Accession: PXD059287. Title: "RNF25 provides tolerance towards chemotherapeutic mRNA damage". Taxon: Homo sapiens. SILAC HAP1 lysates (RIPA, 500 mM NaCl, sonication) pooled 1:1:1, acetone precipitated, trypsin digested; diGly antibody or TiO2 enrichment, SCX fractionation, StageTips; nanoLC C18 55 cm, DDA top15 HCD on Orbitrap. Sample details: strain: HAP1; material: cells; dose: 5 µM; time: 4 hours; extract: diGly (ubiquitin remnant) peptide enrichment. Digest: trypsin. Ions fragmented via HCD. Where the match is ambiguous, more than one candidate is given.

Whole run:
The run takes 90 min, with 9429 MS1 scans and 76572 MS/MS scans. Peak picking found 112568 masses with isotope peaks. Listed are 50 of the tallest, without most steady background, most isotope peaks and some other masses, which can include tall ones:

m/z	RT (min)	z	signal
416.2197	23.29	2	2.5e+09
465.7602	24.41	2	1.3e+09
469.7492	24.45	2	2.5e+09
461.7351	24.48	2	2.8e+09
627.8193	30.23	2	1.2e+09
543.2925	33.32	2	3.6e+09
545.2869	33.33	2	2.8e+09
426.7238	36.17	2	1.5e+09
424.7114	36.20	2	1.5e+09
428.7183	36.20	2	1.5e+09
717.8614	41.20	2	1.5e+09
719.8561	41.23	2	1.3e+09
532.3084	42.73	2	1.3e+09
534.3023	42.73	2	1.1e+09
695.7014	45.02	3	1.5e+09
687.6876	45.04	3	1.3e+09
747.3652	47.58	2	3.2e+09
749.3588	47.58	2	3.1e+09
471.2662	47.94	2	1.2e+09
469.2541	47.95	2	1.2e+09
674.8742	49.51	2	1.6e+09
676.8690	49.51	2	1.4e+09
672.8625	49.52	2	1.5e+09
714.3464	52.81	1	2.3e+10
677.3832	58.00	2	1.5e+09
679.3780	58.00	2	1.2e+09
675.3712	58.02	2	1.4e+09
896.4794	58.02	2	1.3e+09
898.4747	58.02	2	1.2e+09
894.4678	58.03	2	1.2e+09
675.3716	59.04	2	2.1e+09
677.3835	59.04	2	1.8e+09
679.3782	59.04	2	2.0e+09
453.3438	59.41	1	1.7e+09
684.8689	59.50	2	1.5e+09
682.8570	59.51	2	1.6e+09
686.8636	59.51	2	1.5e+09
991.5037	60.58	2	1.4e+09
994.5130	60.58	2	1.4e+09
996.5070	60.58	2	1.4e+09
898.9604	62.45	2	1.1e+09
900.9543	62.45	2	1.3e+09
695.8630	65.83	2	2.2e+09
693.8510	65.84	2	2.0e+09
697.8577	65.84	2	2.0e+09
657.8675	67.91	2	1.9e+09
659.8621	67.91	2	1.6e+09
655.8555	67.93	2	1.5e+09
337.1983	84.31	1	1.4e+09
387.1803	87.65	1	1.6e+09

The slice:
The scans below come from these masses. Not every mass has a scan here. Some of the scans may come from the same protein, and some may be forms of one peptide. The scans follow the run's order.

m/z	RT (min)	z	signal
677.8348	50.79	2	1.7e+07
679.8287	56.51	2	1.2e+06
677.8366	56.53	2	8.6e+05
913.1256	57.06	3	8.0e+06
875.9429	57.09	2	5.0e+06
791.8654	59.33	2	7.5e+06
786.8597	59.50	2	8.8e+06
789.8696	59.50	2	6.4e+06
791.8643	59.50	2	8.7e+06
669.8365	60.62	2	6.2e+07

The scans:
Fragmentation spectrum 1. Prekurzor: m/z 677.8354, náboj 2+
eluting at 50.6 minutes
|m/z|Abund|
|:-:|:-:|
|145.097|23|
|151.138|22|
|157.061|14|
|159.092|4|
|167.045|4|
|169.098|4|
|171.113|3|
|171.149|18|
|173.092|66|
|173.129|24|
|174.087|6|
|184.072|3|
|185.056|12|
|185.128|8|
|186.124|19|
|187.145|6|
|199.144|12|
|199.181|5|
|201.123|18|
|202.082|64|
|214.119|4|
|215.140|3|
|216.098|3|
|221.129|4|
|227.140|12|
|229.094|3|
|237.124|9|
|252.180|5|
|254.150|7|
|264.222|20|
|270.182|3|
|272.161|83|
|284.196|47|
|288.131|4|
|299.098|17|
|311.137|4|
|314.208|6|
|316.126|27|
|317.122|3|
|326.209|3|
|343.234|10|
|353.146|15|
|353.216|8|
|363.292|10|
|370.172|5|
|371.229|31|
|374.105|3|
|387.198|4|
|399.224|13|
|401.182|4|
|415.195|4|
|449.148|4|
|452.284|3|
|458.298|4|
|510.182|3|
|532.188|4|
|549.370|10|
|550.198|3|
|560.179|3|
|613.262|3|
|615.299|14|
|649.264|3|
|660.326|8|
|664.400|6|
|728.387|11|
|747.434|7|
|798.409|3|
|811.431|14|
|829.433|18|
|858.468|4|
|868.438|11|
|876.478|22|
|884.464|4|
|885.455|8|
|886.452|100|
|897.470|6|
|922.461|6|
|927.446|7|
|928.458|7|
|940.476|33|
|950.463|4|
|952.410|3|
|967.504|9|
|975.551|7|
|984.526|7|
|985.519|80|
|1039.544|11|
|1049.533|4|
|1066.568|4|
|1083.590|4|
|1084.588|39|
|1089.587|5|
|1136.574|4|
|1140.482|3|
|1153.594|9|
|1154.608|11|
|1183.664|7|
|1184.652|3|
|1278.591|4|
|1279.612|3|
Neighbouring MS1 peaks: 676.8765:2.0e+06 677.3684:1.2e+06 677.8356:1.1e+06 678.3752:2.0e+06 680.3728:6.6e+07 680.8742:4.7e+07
Peptide: SNNVEM(+15.99)DWVLK(+4.03)
How sure: 99%
Labelled peaks: 151.138 [y1], 159.092 [W immonium], 174.087 [a2], 184.072 [b2-H2O], 185.056 [b2-NH3], 202.082 [b2], 264.222 [y2], 288.131 [a3], 299.098 [b3-NH3], 316.126 [b3], 363.292 [y3], 387.198 [a4], 401.182 [internal DWV], 415.195 [b4], 449.148 [internal M(+15.99)DW], 549.370 [y4], 664.400 [y5], 747.434 [y6-CH4SO], 811.431 [y6], 876.478 [y7-CH4SO], 922.461 [y7-H2O], 940.476 [y7], 975.551 [y8-CH4SO], 1039.544 [y8], 1089.587 [y9-CH4SO], 1153.594 [y9]

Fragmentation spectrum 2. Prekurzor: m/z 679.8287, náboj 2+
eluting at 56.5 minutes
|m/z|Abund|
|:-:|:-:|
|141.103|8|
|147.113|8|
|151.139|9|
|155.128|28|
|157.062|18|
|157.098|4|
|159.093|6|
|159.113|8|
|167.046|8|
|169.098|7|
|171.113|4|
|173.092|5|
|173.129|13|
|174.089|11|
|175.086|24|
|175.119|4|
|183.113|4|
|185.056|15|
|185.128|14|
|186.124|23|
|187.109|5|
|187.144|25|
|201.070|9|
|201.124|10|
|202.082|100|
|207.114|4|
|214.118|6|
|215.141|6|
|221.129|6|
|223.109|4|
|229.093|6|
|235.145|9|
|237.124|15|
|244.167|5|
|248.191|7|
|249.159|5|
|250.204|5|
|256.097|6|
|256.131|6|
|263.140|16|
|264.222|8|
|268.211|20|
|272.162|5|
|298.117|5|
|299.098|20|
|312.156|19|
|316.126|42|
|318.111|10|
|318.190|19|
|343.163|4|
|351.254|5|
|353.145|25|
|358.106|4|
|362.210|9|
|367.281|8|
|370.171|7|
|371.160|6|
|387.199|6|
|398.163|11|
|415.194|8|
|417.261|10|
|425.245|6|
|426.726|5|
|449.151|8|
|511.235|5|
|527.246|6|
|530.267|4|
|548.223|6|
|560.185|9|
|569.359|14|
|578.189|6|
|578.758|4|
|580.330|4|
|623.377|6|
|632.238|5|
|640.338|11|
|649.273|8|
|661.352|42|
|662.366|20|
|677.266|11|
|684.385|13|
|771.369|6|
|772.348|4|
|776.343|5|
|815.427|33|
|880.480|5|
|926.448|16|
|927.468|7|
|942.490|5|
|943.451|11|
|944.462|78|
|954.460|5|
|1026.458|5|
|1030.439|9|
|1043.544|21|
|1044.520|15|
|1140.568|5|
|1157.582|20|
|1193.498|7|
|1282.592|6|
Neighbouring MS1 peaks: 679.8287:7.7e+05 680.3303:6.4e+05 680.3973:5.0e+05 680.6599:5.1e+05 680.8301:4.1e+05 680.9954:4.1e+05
Relative to scan 1, the neutral mass is about 3.99 Da heavier. Recurring here: that scan's b2, b3 and b4. Shifted by that mass: that scan's y1 to 155.128, y2 to 268.211, y3 to 367.281, y6 to 815.427, y7 to 944.462.
Peptide: SNNVEMDW(+15.99)VLK(+8.01)
How sure: 75%
Could also be: SNNVEM(+15.99)DWVLK(+8.01) (prob. 25%)
Same sequence; the site is what is uncertain.
Labelled peaks, assuming the first: 155.128 [y1], 159.093 [W immonium], 174.089 [a2], 185.056 [b2-NH3], 202.082 [b2], 250.204 [y2-H2O], 268.211 [y2], 298.117 [b3-H2O], 299.098 [b3-NH3], 316.126 [b3], 343.163 [internal NVE], 367.281 [y3], 387.199 [a4], 398.163 [b4-NH3], 415.194 [b4], 449.151 [internal MDW(+15.99)], 530.267 [internal DW(+15.99)VL], 548.223 [internal MDW(+15.99)V], 569.359 [y4], 684.385 [y5], 815.427 [y6], 926.448 [y7-H2O], 944.462 [y7], 1043.544 [y8], 1140.568 [y9-NH3], 1157.582 [y9]

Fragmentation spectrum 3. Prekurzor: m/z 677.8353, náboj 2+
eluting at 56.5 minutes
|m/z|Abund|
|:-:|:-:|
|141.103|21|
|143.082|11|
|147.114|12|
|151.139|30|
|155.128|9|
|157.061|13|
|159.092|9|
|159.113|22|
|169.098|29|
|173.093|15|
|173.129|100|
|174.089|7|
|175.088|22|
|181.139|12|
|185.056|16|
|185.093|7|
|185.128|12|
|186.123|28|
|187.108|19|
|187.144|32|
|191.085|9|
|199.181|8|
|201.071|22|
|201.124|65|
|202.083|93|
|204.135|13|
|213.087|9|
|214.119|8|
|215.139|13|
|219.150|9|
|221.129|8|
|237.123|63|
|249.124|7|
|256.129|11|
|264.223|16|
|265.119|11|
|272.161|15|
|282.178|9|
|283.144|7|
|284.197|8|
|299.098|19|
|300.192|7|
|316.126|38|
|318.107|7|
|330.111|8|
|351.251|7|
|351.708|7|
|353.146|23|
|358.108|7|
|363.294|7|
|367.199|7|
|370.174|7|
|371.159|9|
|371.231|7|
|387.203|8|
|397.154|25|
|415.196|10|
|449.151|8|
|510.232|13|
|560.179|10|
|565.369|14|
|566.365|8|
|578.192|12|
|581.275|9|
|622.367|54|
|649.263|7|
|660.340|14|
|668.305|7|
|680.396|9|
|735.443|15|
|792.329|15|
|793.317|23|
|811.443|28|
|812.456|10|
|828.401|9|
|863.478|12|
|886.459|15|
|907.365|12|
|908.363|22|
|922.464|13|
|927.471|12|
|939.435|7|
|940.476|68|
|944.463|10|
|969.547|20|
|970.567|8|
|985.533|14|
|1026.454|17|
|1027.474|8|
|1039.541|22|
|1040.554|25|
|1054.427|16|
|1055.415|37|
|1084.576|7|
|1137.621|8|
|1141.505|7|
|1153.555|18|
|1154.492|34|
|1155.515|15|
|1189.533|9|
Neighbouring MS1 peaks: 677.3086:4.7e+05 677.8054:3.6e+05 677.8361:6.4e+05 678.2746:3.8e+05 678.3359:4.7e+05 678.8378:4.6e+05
The same precursor as scan 1, but 6 min later. A modification may sit on another residue here, which would move the fragments between the two sites. The peaks in common include that scan's b3, b4, y1, y2, y3, y6, y7 and y8.
Peptide: SNNVEMDW(+15.99)VLK(+4.03)
How sure: 60%
Could also be: SNNVEM(+15.99)DWVLK(+4.03) (prob. 40%)
Same sequence; the site is what is uncertain.
Labelled peaks, assuming the first: 151.139 [y1], 159.092 [W immonium], 174.089 [a2], 185.056 [b2-NH3], 202.083 [b2], 264.223 [y2], 299.098 [b3-NH3], 316.126 [b3], 363.294 [y3], 387.203 [a4], 415.196 [b4], 449.151 [internal MDW(+15.99)], 565.369 [y4], 578.192 [internal EMDW(+15.99)], 680.396 [y5], 811.443 [y6], 922.464 [y7-H2O], 940.476 [y7], 1039.541 [y8]

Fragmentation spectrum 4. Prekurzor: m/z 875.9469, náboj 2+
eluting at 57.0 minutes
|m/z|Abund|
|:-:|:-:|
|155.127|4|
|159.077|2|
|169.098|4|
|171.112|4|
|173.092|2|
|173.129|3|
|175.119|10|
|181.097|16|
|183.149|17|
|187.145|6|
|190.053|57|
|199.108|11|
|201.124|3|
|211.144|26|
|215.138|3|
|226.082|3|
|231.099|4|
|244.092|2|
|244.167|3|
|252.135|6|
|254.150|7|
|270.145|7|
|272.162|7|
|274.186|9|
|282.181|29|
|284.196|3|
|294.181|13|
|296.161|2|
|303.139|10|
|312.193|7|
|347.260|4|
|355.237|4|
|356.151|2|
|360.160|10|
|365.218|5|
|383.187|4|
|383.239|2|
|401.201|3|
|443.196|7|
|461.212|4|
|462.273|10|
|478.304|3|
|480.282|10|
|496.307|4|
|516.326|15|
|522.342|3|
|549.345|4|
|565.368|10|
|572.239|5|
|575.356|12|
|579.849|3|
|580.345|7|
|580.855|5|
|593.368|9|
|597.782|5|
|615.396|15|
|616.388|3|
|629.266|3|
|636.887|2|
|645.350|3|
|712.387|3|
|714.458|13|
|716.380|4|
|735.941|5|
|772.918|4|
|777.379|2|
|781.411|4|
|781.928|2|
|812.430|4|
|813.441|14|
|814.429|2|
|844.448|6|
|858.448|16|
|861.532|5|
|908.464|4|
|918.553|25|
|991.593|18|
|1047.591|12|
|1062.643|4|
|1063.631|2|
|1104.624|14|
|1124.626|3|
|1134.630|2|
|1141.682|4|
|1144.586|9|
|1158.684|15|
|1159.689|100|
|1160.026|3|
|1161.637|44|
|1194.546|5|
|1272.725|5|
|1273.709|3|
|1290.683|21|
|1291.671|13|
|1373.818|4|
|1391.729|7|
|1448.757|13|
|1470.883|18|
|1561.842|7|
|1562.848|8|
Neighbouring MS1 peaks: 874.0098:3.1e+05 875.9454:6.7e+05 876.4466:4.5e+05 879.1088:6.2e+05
Peptide: (+42.01)-M(+15.99)LGTEGGEGFVVK(+114.04)VR
How sure: 99%
Labelled peaks: 175.119 [y1], 190.053 [b1], 226.082 [internal EGG-H2O], 244.092 [internal EGG], 254.150 [internal LGT-H2O], 272.162 [internal LGT], 274.186 [y2], 296.161 [b3-CH4SO], 303.139 [b2], 360.160 [b3], 401.201 [internal LGTE], 443.196 [b4-H2O], 461.212 [b4], 516.326 [y3], 572.239 [b5-H2O], 615.396 [y4], 629.266 [b6-H2O], 714.458 [y5], 772.918 [y14-NH3^2+], 781.411 [y14^2+], 861.532 [y6], 918.553 [y7], 1047.591 [y8], 1104.624 [y9], 1161.637 [y10], 1290.683 [y11], 1391.729 [y12], 1448.757 [y13], 1561.842 [y14], 1562.848 [y14 isotope]

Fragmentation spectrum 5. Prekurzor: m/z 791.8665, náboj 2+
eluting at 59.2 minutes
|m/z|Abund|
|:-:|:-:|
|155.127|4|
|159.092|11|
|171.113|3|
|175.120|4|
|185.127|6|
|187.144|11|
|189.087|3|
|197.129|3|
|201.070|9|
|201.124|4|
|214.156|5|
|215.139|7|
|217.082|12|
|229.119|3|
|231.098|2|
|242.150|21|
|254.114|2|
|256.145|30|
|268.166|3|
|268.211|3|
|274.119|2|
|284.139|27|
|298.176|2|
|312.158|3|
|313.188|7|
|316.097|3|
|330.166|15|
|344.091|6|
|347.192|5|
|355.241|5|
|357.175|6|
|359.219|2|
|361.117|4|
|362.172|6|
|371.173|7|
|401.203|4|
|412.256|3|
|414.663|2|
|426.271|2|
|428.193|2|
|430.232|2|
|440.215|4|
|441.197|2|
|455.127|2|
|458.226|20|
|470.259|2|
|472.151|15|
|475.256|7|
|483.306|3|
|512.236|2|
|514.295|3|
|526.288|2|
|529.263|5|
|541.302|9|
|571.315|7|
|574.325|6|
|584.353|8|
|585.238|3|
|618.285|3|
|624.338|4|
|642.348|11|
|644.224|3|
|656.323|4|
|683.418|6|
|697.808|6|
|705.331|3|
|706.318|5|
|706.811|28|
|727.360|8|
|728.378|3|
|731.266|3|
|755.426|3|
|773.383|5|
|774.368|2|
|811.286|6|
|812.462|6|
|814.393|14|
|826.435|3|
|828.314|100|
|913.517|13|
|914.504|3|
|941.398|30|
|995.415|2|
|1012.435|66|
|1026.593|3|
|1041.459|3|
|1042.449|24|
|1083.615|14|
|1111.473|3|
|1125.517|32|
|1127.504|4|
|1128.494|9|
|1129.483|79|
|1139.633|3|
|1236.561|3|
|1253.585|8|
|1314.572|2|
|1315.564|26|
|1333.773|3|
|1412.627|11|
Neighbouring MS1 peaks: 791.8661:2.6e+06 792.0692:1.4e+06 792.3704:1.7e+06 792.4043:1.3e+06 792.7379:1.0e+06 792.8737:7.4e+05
Peptide: GLPWSC[+125.0477]SADEVQR[+10.0083]
How sure: 90%
Labelled peaks: 159.092 [W immonium], 171.113 [b2], 185.127 [y1], 268.166 [b3], 313.188 [y2], 357.175 [internal EVQ], 371.173 [internal PWS], 412.256 [y3], 541.302 [y4], 656.323 [y5], 697.808 [y11-H2O^2+], 706.811 [y11^2+], 727.360 [y6], 814.393 [y7], 1111.473 [y9-H2O], 1129.483 [y9], 1315.564 [y10], 1412.627 [y11]

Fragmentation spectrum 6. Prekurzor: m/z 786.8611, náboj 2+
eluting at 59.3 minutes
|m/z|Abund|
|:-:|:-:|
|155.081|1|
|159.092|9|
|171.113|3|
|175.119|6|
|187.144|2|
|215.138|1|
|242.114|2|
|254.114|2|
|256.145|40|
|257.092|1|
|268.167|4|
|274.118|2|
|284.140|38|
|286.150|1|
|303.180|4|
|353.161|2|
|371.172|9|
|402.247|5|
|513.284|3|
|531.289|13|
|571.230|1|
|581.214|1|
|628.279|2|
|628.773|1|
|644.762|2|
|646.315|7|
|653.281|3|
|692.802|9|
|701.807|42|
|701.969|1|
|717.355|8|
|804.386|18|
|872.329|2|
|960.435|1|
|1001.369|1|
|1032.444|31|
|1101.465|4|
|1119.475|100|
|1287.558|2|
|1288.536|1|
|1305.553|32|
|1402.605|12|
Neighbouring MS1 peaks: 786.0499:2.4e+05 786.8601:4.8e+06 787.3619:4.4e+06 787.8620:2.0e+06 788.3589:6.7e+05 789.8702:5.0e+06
Against scan 5, the neutral mass is about 10.01 Da lighter. Recurring here: scan 5's b2 and b3. Shifted by that mass: that scan's y1 to 175.119, y2 to 303.180, y3 to 402.247, y4 to 531.289, y5 to 646.315.
Peptide: GLPWSC[+125.0477]SADEVQR
How sure: 90%
Labelled peaks: 159.092 [W immonium], 171.113 [b2], 175.119 [y1], 256.145 [internal PW-CO], 268.167 [b3], 274.118 [internal WS], 284.140 [internal PW], 286.150 [y2-NH3], 303.180 [y2], 353.161 [internal PWS-H2O], 371.172 [internal PWS], 402.247 [y3], 513.284 [y4-H2O], 531.289 [y4], 644.762 [y10-NH3^2+], 646.315 [y5], 653.281 [y10^2+], 692.802 [y11-H2O^2+], 701.807 [y11^2+], 717.355 [y6], 804.386 [y7], 1032.444 [y8], 1101.465 [y9-H2O], 1119.475 [y9], 1288.536 [y10-NH3], 1305.553 [y10], 1402.605 [y11]

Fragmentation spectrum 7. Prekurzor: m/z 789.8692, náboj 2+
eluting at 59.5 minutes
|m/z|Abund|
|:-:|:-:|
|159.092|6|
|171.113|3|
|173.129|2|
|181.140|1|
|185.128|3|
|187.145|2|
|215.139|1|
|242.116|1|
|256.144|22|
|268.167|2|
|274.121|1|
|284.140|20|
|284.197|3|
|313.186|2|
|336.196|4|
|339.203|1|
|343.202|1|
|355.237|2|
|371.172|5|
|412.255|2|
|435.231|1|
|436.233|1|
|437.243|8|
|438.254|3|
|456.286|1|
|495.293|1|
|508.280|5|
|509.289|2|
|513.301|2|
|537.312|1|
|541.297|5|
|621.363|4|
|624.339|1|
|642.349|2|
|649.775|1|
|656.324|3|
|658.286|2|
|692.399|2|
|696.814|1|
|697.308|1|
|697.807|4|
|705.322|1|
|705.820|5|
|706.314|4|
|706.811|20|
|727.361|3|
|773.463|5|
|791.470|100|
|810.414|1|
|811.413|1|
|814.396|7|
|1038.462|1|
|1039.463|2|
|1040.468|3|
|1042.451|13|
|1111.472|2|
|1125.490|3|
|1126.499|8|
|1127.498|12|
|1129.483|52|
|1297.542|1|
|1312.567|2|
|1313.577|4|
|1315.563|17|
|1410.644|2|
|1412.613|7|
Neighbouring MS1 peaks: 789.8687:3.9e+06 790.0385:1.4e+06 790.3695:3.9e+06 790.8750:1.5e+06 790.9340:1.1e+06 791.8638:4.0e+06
Compared with scan 6, this peptide measures about 6.02 Da heavier. Recurring here: that scan's b2 and b3. Moved by the same mass: scan 6's y1 to 181.140, y4 to 537.312, y7 to 810.414, y8 to 1038.462, y9 to 1125.490.
Peptide: GLPWSC[+125.0477]SADEVQR[+6.0201]
How sure: 75%
Could also be: something else (prob. 25%)
Labelled peaks: 159.092 [W immonium], 171.113 [b2], 181.140 [y1], 268.167 [b3], 436.233 [b4-H2O], 537.312 [y4], 810.414 [y7], 1038.462 [y8], 1125.490 [y9]

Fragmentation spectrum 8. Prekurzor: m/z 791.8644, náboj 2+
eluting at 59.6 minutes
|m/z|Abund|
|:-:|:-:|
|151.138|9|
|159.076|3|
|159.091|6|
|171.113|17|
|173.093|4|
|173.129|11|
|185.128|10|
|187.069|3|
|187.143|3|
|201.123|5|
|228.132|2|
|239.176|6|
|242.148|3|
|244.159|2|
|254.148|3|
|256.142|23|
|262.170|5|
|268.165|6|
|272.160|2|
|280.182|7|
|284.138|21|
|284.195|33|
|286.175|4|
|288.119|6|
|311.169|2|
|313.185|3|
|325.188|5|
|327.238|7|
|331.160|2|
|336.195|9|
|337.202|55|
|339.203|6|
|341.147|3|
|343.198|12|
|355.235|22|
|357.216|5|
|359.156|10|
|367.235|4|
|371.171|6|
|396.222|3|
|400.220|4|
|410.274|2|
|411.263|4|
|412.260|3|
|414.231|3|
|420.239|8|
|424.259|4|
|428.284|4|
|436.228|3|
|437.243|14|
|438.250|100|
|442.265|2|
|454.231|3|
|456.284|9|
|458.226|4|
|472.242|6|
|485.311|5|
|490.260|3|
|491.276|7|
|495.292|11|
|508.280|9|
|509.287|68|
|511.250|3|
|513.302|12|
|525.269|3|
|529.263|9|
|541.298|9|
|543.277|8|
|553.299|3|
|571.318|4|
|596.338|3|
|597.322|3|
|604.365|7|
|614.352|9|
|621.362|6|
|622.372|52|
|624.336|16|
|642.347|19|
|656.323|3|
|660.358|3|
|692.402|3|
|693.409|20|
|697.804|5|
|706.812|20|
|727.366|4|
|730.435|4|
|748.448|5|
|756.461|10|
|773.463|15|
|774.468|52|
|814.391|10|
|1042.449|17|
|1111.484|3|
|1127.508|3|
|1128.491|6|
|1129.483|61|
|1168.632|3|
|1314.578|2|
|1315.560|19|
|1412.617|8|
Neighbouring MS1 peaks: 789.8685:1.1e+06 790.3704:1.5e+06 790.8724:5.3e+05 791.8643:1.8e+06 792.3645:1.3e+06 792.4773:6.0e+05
Same precursor as scan 5 and at about the same time. Recurring here: scan 5's y4, y5, y6, y7, y9, y10, y11 and y11^2+.
Peptide: GLPWSC[+125.0477]SADEVQR[+10.0083]
How sure: 90%
Labelled peaks: 159.091 [W immonium], 171.113 [b2], 185.128 [y1], 268.165 [b3], 313.185 [y2], 412.260 [y3], 436.228 [b4-H2O], 541.298 [y4], 656.323 [y5], 697.804 [y11-H2O^2+], 706.812 [y11^2+], 727.366 [y6], 814.391 [y7], 1042.449 [b9], 1111.484 [y9-H2O], 1129.483 [y9], 1315.560 [y10], 1412.617 [y11]

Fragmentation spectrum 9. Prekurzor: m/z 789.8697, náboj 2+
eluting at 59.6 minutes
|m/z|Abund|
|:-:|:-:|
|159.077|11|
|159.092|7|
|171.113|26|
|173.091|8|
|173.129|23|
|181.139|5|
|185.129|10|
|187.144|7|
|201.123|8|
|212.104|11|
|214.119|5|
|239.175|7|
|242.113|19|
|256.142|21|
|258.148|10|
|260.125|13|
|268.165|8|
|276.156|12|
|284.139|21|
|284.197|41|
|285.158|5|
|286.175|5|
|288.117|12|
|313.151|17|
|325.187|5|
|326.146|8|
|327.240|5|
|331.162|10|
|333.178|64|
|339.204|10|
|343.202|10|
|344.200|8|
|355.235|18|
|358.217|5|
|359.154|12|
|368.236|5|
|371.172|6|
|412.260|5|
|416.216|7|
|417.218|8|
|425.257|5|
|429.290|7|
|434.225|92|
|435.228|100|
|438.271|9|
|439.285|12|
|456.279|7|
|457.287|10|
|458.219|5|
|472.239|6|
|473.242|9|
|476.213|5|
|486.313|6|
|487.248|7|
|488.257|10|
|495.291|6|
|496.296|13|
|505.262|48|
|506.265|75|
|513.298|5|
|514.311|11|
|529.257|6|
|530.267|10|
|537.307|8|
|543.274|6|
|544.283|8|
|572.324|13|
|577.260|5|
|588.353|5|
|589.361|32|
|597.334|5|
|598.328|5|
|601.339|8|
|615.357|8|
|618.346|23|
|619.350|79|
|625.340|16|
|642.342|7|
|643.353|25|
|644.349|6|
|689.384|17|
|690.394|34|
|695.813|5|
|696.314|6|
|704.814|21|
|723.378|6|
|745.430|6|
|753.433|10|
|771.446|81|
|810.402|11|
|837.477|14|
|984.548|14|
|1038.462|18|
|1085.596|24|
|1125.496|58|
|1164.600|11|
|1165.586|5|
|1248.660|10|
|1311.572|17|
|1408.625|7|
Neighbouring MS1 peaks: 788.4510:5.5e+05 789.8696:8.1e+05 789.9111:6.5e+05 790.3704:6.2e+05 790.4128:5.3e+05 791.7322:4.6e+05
Compared with scan 6, this peptide measures about 6.02 Da heavier. The peaks in common include that scan's b2 and b3. Shifted by that mass: scan 6's y1 to 181.139, y4 to 537.307, y6 to 723.378, y7 to 810.402, y8 to 1038.462.
Peptide: GLPWSC[+125.0477]SADEVQR[+6.0201]
How sure: 90%
Labelled peaks: 159.092 [W immonium], 171.113 [b2], 181.139 [y1], 268.165 [b3], 537.307 [y4], 695.813 [y11-H2O^2+], 696.314 [y11-H2O^2+ isotope], 704.814 [y11^2+], 723.378 [y6], 810.402 [y7], 1038.462 [y8], 1125.496 [y9], 1311.572 [y10], 1408.625 [y11]

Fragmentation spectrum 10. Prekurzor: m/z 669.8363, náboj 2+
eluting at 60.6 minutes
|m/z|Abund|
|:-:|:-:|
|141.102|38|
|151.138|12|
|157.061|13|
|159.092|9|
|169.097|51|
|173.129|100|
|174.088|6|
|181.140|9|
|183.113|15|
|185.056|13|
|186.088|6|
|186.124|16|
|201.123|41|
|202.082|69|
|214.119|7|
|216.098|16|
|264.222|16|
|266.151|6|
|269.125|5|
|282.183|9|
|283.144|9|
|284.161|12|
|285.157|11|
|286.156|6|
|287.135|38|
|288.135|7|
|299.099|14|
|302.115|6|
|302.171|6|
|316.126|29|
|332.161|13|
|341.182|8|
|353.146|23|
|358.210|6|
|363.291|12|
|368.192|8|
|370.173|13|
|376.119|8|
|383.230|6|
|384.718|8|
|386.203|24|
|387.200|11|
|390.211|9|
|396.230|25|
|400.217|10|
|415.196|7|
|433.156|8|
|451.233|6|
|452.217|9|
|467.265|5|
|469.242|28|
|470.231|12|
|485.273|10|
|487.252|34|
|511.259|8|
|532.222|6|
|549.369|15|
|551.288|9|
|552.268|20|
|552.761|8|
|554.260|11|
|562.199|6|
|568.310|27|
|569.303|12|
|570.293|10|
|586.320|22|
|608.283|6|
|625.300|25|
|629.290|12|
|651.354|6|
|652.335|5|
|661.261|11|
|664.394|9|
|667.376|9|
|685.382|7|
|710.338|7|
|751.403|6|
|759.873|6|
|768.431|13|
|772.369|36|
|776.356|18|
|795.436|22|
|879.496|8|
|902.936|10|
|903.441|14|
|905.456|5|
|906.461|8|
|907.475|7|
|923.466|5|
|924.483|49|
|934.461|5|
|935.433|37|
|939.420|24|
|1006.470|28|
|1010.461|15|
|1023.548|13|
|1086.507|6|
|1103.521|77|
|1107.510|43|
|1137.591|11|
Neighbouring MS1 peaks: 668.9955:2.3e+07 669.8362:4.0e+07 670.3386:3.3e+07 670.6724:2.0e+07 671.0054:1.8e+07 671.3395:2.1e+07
Relative to scan 1, the neutral mass is about 16.00 Da lighter. Shared peaks include that scan's b2, b3, b4, y1, y2, y3, y4 and y5. Shifted by that mass: that scan's y6 to 795.436, y7 to 924.483, y8 to 1023.548, y9 to 1137.591.
Peptide: SNNVEMDWVLK(+4.03)
How sure: 99%
Labelled peaks: 151.138 [y1], 159.092 [W immonium], 174.088 [a2], 185.056 [b2-NH3], 202.082 [b2], 264.222 [y2], 288.135 [a3], 299.099 [b3-NH3], 316.126 [b3], 363.291 [y3], 376.119 [internal EMD], 387.200 [a4], 415.196 [b4], 433.156 [internal MDW], 532.222 [internal MDWV], 549.369 [y4], 562.199 [internal EMDW], 569.303 [y9^2+], 664.394 [y5], 795.436 [y6], 906.461 [y7-H2O], 924.483 [y7], 1023.548 [y8], 1137.591 [y9]

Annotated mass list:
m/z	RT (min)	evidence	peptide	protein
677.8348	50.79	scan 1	SNNVEM(+15.99)DWVLK(+4.03)	HNRNPH1
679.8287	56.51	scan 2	SNNVEMDW(+15.99)VLK(+8.01) (site uncertain)	HNRNPH1
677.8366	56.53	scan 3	SNNVEMDW(+15.99)VLK(+4.03) (site uncertain)	HNRNPH1
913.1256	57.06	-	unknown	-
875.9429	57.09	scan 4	(+42.01)-M(+15.99)LGTEGGEGFVVK(+114.04)VR	HNRNPH1
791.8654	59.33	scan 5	GLPWSC[+125.0477]SADEVQR[+10.0083]	HNRNPH1
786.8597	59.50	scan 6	GLPWSC[+125.0477]SADEVQR	HNRNPH1
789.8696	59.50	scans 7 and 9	GLPWSC[+125.0477]SADEVQR[+6.0201]	HNRNPH1
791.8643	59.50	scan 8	GLPWSC[+125.0477]SADEVQR[+10.0083]	HNRNPH1
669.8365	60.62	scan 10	SNNVEMDWVLK(+4.03)	HNRNPH1

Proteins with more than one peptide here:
- Scans 1, 2, 3, 4, 5, 6, 8, 9 and 10: 3 peptides of Heterogeneous nuclear ribonucleoprotein H (HNRNPH1, P31943). These scans cover residues 2-29 and 88-98 of its 449 residues. Scan 7 may belong here too.